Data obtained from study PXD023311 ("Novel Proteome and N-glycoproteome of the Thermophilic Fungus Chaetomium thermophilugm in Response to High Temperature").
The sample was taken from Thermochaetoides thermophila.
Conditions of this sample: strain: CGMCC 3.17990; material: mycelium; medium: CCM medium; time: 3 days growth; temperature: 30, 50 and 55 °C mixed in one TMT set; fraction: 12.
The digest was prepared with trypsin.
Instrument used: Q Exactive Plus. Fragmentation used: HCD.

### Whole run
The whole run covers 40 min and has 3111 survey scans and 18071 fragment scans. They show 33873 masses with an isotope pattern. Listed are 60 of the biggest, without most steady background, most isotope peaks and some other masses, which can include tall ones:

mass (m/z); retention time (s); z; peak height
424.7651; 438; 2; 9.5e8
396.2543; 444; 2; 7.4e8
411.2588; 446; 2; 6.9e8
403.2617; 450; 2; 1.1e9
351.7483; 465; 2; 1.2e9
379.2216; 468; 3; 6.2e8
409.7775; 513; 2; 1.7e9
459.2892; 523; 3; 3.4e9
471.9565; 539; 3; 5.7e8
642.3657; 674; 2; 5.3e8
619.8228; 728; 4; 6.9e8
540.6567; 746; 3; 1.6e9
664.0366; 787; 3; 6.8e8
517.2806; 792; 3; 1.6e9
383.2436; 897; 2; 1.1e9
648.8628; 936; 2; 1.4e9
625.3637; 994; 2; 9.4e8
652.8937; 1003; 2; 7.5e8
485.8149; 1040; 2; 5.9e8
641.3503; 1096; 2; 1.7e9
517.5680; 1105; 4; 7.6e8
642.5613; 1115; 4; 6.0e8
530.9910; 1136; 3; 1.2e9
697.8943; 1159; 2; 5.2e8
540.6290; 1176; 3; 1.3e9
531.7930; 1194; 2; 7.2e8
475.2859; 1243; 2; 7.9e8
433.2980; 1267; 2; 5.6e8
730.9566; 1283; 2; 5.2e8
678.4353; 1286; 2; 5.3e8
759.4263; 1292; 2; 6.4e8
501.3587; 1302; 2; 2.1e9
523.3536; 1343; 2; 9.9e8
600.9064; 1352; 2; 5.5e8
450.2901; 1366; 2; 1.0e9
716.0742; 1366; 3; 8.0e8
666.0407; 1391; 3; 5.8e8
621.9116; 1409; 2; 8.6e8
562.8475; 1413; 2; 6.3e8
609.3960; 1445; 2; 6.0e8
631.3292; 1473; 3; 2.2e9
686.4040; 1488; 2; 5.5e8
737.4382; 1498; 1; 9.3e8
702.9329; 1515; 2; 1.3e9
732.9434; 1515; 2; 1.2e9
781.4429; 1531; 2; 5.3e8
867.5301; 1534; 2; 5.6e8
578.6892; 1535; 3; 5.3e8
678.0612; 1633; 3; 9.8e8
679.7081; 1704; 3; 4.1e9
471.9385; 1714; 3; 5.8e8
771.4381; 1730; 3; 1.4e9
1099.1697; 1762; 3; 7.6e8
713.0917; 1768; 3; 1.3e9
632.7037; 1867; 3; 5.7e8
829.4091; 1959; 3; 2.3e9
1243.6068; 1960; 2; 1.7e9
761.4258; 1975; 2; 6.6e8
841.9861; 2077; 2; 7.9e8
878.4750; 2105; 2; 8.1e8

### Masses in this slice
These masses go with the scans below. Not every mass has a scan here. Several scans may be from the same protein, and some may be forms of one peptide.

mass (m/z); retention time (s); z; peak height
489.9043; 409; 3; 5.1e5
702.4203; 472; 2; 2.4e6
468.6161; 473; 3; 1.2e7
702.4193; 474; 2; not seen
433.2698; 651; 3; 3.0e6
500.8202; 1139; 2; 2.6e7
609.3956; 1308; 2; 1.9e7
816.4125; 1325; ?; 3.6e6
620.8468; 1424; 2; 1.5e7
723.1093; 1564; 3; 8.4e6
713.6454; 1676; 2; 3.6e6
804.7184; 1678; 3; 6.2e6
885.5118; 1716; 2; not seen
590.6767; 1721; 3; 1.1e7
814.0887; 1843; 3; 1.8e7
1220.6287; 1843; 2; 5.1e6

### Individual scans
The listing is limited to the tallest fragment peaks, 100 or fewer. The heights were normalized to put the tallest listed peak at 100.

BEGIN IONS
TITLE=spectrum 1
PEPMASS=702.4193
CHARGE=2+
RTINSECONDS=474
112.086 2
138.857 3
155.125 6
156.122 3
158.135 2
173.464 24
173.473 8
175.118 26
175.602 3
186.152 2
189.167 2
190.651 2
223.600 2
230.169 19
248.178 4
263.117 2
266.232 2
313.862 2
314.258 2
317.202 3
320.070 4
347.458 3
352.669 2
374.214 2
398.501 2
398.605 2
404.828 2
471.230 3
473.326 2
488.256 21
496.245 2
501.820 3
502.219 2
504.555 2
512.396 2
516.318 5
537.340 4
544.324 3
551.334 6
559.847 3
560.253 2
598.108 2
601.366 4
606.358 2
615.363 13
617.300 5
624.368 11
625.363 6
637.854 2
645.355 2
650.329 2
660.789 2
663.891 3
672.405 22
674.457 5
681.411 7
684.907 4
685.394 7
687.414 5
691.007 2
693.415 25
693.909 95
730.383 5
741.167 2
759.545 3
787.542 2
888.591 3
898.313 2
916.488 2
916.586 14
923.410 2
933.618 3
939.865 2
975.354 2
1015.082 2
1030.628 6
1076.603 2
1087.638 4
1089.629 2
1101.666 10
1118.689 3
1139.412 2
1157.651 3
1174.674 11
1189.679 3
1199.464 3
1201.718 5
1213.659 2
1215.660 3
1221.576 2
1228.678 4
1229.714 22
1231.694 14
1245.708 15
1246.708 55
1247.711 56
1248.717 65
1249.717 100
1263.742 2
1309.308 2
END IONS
Matches: {"(tmt)-SK(tmt)IENAQR": "99%"}
Peak assignments:
112.086  Imm-R-17
175.118  y1
230.169  cleaved tag
317.202  b1
374.214  y3
471.230  y4-17
488.256  y4
544.324  y7^2
551.334  b6^2
606.358  b7-18^2
615.363  b7^2
617.300  y5
674.457  b2
693.415  parent-18^2
693.909  parent-17^2
730.383  y6
759.545  a3
787.542  b3
888.591  a4
916.586  b4
1030.628  b5
1087.638  y7
1101.666  b6
1229.714  b7

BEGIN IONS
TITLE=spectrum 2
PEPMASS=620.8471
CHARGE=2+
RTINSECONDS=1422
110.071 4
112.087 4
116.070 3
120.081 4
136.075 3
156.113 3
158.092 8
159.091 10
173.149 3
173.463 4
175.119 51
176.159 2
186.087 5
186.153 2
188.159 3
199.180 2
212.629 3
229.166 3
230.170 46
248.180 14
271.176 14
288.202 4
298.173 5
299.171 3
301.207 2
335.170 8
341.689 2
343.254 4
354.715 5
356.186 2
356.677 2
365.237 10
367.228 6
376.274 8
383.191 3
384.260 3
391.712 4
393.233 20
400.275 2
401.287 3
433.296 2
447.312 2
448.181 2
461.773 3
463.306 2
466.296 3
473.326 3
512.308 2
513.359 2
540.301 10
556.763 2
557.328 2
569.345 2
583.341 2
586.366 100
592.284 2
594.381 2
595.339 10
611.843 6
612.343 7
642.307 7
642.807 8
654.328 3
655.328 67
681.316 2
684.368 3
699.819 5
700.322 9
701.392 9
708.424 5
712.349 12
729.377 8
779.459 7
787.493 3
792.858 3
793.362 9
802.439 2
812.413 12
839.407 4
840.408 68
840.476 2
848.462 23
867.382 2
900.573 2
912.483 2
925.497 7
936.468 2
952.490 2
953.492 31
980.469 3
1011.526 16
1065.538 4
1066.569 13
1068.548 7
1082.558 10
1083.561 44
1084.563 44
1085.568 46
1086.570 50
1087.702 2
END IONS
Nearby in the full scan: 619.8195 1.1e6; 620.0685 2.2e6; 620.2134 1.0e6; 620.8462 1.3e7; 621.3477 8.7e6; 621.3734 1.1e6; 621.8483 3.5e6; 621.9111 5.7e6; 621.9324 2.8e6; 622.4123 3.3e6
Matches: {"(tmt)-YFDGQILR": "99%"}
Peak assignments:
112.087  Imm-R-17
120.081  Imm-F
136.075  Imm-Y
158.092  y1-17
175.119  y1
186.087  internal-GQ
230.170  cleaved tag
271.176  y2-17
288.202  y2
299.171  internal-GQI
365.237  a1
384.260  y3-17
393.233  b1
401.287  y3
448.181  internal-FDGQ
512.308  a2
540.301  b2
569.345  y5-17
586.366  y5
611.843  parent-18^2
612.343  parent-18^2 13C
655.328  b3
684.368  y6-17
701.392  y6
712.349  b4
812.413  a5
840.408  b5
848.462  y7
925.497  a6
936.468  b6-17
953.492  b6
1066.569  b7

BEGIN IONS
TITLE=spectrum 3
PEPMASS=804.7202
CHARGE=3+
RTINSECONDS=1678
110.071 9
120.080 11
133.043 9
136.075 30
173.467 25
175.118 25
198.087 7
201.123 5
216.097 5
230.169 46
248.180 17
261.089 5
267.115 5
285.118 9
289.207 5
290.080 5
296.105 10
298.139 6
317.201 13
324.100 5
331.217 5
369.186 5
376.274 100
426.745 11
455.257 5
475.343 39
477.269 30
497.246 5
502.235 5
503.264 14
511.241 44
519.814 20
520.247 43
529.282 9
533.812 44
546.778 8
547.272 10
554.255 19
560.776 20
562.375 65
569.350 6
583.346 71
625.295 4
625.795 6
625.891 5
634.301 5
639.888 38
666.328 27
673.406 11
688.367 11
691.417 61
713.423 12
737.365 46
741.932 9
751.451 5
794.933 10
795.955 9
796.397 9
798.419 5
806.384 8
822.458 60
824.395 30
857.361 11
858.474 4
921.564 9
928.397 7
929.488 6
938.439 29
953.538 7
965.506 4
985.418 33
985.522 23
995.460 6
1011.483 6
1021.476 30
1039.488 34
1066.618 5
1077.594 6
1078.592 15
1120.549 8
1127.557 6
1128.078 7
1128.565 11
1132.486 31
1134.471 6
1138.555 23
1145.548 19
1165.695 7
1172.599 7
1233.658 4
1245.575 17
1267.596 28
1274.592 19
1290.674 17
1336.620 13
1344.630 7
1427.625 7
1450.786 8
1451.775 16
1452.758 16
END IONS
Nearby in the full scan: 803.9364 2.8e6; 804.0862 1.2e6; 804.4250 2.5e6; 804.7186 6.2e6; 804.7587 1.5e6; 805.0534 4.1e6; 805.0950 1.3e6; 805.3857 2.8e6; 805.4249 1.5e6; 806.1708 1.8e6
Matches: {"(tmt)-SGEYASNTVEC(cam)YMESVK(tmt)": "99%"}
Peak assignments:
133.043  Imm-C(cam)
136.075  Imm-Y
198.087  internal-NT-18
201.123  internal-TV
216.097  internal-NT
230.169  cleaved tag
261.089  internal-ME
289.207  a1
290.080  internal-EC(cam)
296.105  internal-C(cam)Y-28
317.201  b1
324.100  internal-C(cam)Y
376.274  y1
475.343  y2
503.264  b3
562.375  y3
666.328  b4
673.406  y4-18
691.417  y4
737.365  b5
796.397  a6
806.384  b6-18
822.458  y5
824.395  b6
938.439  b7
985.522  y6
1021.476  b8-18
1039.488  b8
1120.549  b9-18
1138.555  b9
1145.548  y7
1267.596  b10
1274.592  y8
1427.625  b11

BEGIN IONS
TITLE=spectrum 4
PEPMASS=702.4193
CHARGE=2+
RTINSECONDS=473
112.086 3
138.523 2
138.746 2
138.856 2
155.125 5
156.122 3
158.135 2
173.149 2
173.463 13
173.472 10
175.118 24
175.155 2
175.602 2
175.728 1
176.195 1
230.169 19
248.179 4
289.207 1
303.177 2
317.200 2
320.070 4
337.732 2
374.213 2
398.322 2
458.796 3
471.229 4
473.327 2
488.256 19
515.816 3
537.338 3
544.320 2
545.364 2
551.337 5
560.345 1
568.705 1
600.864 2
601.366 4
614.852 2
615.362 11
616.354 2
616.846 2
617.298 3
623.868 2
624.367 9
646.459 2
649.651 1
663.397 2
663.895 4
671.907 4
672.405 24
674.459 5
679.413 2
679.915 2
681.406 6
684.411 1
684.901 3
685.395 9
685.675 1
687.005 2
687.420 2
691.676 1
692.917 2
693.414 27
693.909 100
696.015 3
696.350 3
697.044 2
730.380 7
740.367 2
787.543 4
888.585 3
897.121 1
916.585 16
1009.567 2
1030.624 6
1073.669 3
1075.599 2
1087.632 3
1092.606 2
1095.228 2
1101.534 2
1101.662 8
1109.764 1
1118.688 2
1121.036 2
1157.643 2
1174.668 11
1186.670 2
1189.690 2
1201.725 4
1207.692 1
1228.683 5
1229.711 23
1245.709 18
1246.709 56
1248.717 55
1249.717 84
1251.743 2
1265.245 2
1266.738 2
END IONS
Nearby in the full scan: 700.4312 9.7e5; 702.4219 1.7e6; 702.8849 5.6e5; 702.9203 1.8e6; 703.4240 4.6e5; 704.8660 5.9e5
The same precursor as scan 1 and at about the same time. The peaks in common include that scan's b7^2, y1, y3, y4, y5, y6, y7 and y7^2.
Matches: {"(tmt)-SK(tmt)IENAQR": "99%"}
Peak assignments:
112.086  Imm-R-17
175.118  y1
230.169  cleaved tag
289.207  a1
303.177  y2
317.200  b1
374.213  y3
458.796  b4^2
471.229  y4-17
488.256  y4
515.816  b5^2
544.320  y7^2
551.337  b6^2
615.362  b7^2
617.298  y5
646.459  a2
674.459  b2
693.414  parent-18^2
693.909  parent-17^2
730.380  y6
787.543  b3
888.585  a4
916.585  b4
1030.624  b5
1073.669  a6
1087.632  y7
1101.662  b6
1201.725  a7
1229.711  b7

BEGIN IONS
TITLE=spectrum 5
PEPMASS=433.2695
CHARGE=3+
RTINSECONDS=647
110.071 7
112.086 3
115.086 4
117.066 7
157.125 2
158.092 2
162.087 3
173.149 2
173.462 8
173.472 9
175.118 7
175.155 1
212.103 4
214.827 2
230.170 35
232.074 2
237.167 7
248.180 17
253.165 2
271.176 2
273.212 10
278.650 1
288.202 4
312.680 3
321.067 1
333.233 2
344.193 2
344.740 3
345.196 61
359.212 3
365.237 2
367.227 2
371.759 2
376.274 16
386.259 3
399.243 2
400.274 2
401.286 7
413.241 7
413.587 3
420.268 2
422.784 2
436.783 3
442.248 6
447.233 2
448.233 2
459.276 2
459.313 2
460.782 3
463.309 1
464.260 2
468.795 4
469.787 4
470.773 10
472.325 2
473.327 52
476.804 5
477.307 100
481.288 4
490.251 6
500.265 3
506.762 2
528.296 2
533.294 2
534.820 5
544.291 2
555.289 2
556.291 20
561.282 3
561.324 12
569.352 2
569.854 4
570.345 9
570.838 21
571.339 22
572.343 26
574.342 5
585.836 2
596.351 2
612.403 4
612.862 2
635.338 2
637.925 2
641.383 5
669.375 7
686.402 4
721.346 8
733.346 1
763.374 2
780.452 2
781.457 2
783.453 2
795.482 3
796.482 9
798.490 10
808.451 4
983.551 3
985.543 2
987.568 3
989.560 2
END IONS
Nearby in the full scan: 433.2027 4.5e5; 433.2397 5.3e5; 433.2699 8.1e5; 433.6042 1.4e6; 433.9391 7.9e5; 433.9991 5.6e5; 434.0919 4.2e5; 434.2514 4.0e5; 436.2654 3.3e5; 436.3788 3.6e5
Matches: {"(tmt)-DPNLRPK(tmt)": "99%"}
Peak assignments:
112.086  Imm-R-17
212.103  internal-PN
230.170  cleaved tag
237.167  y2^2
345.196  b1
371.759  y4^2
376.274  y1
413.241  b5^2
420.268  y5-17^2
442.248  b2
468.795  y6-17^2
473.327  y2
477.307  y6^2
481.288  internal-PNLR
528.296  a3
556.291  b3
612.403  y3-17
641.383  a4
669.375  b4
808.451  b5-17

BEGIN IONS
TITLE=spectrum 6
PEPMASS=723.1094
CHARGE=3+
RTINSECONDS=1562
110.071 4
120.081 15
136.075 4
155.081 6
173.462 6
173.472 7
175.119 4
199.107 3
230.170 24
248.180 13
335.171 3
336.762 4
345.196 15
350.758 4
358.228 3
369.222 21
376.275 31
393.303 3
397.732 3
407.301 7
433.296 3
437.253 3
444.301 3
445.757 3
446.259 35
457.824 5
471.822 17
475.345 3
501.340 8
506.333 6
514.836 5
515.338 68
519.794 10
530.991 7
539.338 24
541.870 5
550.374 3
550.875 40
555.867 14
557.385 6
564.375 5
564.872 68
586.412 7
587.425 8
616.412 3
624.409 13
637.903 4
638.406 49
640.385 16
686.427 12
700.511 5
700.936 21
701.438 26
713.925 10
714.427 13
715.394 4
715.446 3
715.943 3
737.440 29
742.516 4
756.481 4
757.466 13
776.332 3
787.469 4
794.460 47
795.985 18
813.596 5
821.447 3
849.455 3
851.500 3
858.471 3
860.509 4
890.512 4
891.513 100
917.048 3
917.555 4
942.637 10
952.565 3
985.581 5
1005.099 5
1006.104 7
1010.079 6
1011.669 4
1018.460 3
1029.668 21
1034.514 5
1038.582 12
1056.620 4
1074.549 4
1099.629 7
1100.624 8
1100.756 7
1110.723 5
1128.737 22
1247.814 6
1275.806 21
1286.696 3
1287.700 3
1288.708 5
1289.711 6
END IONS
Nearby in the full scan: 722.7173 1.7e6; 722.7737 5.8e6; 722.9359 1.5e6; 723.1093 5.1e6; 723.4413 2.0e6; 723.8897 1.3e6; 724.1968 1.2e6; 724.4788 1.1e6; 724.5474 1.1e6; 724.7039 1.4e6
Matches: {"(tmt)-K(tmt)IIESVFPGPTYK(tmt) via the M+1 peak": "99%"}
Peak assignments:
120.081  Imm-F
136.075  Imm-Y
155.081  internal-PG
199.107  internal-PT
230.170  cleaved tag
350.758  b2^2
369.222  y4^2
376.275  y1
397.732  y5^2
407.301  b3^2
437.253  y6-18^2
446.259  y6^2
471.822  b4^2
506.333  b5-18^2
515.338  b5^2
519.794  y7^2
539.338  y2
555.867  b6-18^2
564.872  b6^2
587.425  b1
638.406  b7^2
640.385  y3
700.511  b2
715.446  b9^2
715.943  b9^2 13C
737.440  y4
794.460  y5
813.596  b3
891.513  y6
942.637  b4
1029.668  b5
1038.582  y7
1110.723  b6-18
1128.737  b6
1247.814  a7
1275.806  b7

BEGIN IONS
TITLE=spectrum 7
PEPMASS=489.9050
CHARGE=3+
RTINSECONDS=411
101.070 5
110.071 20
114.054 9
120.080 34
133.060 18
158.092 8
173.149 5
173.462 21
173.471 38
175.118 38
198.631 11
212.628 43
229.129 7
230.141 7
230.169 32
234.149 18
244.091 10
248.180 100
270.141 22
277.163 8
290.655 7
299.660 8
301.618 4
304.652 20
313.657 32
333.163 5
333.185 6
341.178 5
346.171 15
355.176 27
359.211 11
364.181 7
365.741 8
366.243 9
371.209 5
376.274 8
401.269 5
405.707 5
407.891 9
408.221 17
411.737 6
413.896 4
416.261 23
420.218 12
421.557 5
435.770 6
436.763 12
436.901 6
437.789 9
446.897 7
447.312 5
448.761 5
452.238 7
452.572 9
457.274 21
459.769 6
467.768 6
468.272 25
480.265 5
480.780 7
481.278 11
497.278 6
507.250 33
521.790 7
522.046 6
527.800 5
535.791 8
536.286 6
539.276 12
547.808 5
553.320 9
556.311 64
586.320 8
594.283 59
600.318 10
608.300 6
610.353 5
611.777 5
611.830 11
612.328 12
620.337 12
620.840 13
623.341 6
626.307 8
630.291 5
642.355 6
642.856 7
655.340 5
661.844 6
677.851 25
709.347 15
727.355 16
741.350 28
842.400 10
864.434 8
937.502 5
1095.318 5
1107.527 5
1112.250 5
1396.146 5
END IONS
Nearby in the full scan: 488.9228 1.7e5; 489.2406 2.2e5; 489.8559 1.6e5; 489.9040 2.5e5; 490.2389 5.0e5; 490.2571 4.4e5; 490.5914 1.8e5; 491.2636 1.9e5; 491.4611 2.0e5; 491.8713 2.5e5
Matches: {"(tmt)-H(cam)DSTFSSSSAR": "70%"}
Peak assignments:
110.071  Imm-H
120.080  Imm-F
158.092  y1-17
175.118  y1
212.628  b1^2
229.129  y2-17
230.169  cleaved tag
270.141  b2^2
304.652  b3-18^2
313.657  b3^2
333.185  y3
355.176  b4-18^2
364.181  b4^2
420.218  y4
507.250  y5
539.276  b2
594.283  y6
608.300  b3-18
611.777  b9^2
626.307  b3
709.347  b4-18
727.355  b4
741.350  y7
842.400  y8

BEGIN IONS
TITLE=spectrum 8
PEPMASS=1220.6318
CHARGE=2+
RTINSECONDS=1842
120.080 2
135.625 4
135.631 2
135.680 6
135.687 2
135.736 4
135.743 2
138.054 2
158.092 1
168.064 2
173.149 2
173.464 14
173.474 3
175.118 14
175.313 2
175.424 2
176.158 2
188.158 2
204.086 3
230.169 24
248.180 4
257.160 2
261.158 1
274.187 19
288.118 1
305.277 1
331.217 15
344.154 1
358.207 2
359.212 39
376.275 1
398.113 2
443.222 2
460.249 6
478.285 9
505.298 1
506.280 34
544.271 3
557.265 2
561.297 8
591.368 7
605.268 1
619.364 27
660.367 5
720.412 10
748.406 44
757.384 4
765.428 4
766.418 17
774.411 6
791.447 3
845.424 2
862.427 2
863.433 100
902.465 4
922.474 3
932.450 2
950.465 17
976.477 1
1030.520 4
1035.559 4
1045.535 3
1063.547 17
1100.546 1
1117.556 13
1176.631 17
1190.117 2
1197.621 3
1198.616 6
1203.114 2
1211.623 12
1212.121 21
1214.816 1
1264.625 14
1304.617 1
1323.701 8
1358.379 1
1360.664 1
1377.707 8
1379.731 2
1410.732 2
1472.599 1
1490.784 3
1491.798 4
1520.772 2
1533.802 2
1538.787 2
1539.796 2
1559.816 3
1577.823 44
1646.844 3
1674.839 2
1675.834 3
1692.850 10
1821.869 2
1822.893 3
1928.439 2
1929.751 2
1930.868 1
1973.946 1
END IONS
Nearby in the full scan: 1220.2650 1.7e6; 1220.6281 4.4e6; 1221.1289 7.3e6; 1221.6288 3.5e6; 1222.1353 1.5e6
Matches: {"(tmt)-EFLEN(deam)SIIFSQQNVTGEVR": "99%"}
Peak assignments:
120.080  Imm-F
158.092  y1-17
175.118  y1
230.169  cleaved tag
257.160  y2-17
261.158  internal-FL
274.187  y2
288.118  internal-TGE
331.217  a1
344.154  internal-SQQ
359.212  b1
443.222  y4-17
460.249  y4
478.285  a2
506.280  b2
544.271  y5-17
561.297  y5
591.368  a3
619.364  b3
660.367  y6
720.412  a4
748.406  b4
757.384  y7-17
774.411  y7
845.424  b5-18
863.433  b5
902.465  y8
922.474  a6
932.450  b6-18
950.465  b6
1030.520  y9
1035.559  a7
1045.535  b7-18
1063.547  b7
1117.556  y10
1176.631  b8
1211.623  parent-18^2
1212.121  parent-17^2
1264.625  y11
1323.701  b9
1377.707  y12
1410.732  b10
1490.784  y13
1491.798  y13 13C
1520.772  b11-18
1538.787  b11
1539.796  b11 13C
1559.816  y14-18
1577.823  y14
1674.839  y15-18
1675.834  y15-17
1692.850  y15

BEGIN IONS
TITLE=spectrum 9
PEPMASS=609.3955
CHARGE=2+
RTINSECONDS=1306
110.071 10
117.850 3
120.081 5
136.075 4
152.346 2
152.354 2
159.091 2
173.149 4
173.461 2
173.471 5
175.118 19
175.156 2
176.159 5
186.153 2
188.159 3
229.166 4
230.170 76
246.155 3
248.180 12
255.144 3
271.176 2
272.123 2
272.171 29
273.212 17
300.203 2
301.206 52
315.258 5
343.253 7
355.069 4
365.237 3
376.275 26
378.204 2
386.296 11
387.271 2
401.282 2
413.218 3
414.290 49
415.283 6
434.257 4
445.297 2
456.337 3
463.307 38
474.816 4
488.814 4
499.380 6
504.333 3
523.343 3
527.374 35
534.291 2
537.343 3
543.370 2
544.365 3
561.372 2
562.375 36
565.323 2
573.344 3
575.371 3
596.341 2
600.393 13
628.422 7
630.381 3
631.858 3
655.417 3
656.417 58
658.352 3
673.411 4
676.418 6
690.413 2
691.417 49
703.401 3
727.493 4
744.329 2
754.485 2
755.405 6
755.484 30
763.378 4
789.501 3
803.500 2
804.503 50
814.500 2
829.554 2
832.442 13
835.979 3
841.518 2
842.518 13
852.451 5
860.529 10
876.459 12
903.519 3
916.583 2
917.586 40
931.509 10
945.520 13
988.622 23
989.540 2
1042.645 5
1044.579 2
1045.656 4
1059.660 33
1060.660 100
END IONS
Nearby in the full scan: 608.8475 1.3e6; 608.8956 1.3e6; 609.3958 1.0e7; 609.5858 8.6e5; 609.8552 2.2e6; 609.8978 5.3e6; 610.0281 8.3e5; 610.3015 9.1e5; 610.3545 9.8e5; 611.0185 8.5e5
Matches: {"(tmt)-ALLEVSK(tmt)": "99%"}
Peak assignments:
230.170  cleaved tag
273.212  a1
301.206  b1
376.275  y1
386.296  a2
414.290  b2
445.297  y2-18
463.307  y2
499.380  a3
527.374  b3
544.365  y3-18
562.375  y3
600.393  parent-18^2
628.422  a4
656.417  b4
673.411  y4-18
691.417  y4
727.493  a5
755.484  b5
804.503  y5
842.518  b6
917.586  y6

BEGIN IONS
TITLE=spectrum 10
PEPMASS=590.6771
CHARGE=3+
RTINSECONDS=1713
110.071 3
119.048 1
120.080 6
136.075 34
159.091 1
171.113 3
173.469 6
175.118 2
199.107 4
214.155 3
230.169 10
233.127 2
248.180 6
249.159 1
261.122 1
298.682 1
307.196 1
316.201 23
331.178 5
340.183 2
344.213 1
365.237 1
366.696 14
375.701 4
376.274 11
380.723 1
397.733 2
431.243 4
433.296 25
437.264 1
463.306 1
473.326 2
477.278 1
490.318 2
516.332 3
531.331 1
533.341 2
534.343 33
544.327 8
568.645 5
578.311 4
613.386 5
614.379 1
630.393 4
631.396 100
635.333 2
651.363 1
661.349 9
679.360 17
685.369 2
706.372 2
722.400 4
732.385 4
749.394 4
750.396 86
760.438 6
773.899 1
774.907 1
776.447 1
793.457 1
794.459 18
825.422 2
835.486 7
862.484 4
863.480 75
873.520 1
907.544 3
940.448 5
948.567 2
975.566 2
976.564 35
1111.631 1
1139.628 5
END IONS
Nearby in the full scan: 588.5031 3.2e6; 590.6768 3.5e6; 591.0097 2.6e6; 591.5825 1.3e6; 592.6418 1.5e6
Matches: {"(tmt)-NSFTAILYPTGK(tmt)": "99%"}
Peak assignments:
120.080  Imm-F
136.075  Imm-Y
171.113  internal-PT-28
199.107  internal-PT
230.169  cleaved tag
233.127  internal-YP-28
261.122  internal-YP
307.196  y4-18^2
316.201  y4^2
344.213  b1
376.274  y1
397.733  y5^2
431.243  b2
433.296  y2
516.332  y3-18
534.343  y3
578.311  b3
613.386  y4-18
631.396  y4
651.363  a4
661.349  b4-18
679.360  b4
722.400  a5
732.385  b5-18
750.396  b5
776.447  y5-18
794.459  y5
835.486  a6
863.480  b6
907.544  y6
948.567  a7
976.564  b7
1111.631  a8
1139.628  b8

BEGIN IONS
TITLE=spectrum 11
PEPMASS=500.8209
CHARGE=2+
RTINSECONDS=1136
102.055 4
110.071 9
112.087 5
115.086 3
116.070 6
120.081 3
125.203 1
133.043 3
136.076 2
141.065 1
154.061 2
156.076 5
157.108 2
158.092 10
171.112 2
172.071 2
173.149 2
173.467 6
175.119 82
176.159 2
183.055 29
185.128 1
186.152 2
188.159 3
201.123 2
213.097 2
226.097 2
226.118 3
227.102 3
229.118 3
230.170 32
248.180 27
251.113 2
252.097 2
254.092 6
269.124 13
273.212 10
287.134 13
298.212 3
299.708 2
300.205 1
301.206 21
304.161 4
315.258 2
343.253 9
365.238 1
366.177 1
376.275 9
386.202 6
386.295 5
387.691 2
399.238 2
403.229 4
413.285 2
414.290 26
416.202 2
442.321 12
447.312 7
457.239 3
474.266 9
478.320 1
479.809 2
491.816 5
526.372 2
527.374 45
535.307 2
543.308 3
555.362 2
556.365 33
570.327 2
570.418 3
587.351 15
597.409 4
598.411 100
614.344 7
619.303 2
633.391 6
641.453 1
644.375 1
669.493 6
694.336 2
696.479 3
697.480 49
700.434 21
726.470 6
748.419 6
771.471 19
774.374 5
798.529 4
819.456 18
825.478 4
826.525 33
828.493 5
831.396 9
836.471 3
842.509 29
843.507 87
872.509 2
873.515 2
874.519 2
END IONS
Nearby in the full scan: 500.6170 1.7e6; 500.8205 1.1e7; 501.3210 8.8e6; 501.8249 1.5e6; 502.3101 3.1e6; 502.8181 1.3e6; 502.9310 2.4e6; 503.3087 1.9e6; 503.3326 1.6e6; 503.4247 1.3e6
Matches: {"(tmt)-ALLAVER": "99%"}
Peak assignments:
102.055  Imm-E
112.087  Imm-R-17
157.108  y1-18
158.092  y1-17
171.112  internal-AV
175.119  y1
185.128  internal-LA
201.123  internal-VE-28
229.118  internal-VE
230.170  cleaved tag
273.212  a1
287.134  y2-17
298.212  internal-LLA
301.206  b1
304.161  y2
386.202  y3-17
386.295  a2
403.229  y3
414.290  b2
457.239  y4-17
474.266  y4
491.816  parent-18^2
527.374  b3
570.327  y5-17
570.418  a4
587.351  y5
598.411  b4
697.480  b5
700.434  y6
798.529  a6
826.525  b6

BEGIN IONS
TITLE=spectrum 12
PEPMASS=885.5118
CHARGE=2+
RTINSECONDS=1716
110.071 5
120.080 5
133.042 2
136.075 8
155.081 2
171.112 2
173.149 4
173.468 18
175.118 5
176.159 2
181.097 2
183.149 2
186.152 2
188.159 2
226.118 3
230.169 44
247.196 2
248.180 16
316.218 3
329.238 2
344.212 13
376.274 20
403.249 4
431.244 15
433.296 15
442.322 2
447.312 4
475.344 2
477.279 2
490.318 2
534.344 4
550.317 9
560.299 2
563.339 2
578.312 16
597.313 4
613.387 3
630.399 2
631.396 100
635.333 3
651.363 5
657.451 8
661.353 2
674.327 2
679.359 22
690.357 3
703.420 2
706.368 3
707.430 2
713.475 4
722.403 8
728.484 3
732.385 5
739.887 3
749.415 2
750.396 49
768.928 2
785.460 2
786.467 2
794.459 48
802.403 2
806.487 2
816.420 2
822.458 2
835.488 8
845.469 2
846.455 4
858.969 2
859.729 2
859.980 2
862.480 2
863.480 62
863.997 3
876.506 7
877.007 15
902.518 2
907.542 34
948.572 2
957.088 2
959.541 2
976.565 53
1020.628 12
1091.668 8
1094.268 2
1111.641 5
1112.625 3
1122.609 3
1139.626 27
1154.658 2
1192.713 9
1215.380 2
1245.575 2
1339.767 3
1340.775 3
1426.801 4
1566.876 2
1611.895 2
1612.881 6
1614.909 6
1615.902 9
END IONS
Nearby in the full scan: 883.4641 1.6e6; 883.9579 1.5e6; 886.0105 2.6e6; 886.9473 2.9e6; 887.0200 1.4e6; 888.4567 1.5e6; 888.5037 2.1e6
Same neutral mass as scan 10, in a different charge state and at about the same time. The peaks in common include that scan's b7, b8, y1, y2, y3, y4, y5 and y6.
Matches: {"(tmt)-NSFTAILYPTGK(tmt)": "99%"}
Peak assignments:
120.080  Imm-F
136.075  Imm-Y
230.169  cleaved tag
316.218  a1
344.212  b1
376.274  y1
403.249  a2
431.244  b2
433.296  y2
534.344  y3
550.317  a3
560.299  b3-18
578.312  b3
613.387  y4-18
631.396  y4
651.363  a4
661.353  b4-18
679.359  b4
722.403  a5
732.385  b5-18
750.396  b5
794.459  y5
835.488  a6
845.469  b6-18
846.455  b6-17
863.480  b6
876.506  parent-18^2
907.542  y6
948.572  a7
959.541  b7-17
976.565  b7
1020.628  y7
1091.668  y8
1122.609  b8-17
1139.626  b8
1192.713  y9
1339.767  y10
1340.775  y10 13C
1426.801  y11

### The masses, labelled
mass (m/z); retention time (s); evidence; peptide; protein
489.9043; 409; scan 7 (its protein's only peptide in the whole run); (tmt)-H(cam)DSTFSSSSAR (uncertain); Uncharacterized protein (G0RYE8), if the peptide is right (rests on one peptide)
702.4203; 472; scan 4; (tmt)-SK(tmt)IENAQR; Putative oxysterol binding protein (G0S0K4)
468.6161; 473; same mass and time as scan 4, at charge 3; (tmt)-SK(tmt)IENAQR; Putative oxysterol binding protein (G0S0K4)
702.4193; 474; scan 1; (tmt)-SK(tmt)IENAQR; Putative oxysterol binding protein (G0S0K4)
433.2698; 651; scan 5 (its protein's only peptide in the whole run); (tmt)-DPNLRPK(tmt); Uncharacterized protein (G0S5N6) (rests on one peptide)
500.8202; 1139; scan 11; (tmt)-ALLAVER; Cns1/TTC4 wheel domain-containing protein (G0S8N2)
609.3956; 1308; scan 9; (tmt)-ALLEVSK(tmt); Cns1/TTC4 wheel domain-containing protein (G0S8N2)
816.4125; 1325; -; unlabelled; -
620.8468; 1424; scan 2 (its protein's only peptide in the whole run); (tmt)-YFDGQILR; Mitochondrial protein (G0S276) (rests on one peptide)
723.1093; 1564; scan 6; (tmt)-K(tmt)IIESVFPGPTYK(tmt) via the M+1 peak; Argininosuccinate synthase (G0S254)
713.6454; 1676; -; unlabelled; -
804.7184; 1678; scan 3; (tmt)-SGEYASNTVEC(cam)YMESVK(tmt); Cns1/TTC4 wheel domain-containing protein (G0S8N2)
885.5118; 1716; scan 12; (tmt)-NSFTAILYPTGK(tmt); Putative oxysterol binding protein (G0S0K4)
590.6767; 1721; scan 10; (tmt)-NSFTAILYPTGK(tmt); Putative oxysterol binding protein (G0S0K4)
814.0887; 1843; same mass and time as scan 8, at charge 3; (tmt)-EFLEN(deam)SIIFSQQNVTGEVR; Argininosuccinate synthase (G0S254)
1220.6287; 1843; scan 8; (tmt)-EFLEN(deam)SIIFSQQNVTGEVR; Argininosuccinate synthase (G0S254)

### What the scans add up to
- Scans 1, 4, 10 and 12: 2 peptides of Putative oxysterol binding protein (CTHT_0010330, G0S0K4, Chaetomium thermophilum). These scans cover residues 241-252 and 334-341 of its 423 residues.
- Scans 3, 9 and 11: 3 peptides of Cns1/TTC4 wheel domain-containing protein (CTHT_0038690, G0S8N2, Chaetomium thermophilum). These scans cover residues 215-221, 241-247 and 356-372 of its 427 residues.
- Scans 6 and 8: 2 peptides of Argininosuccinate synthase (CTHT_0016030, G0S254, Chaetomium thermophilum). These scans cover residues 356-374 and 594-606 of its 981 residues.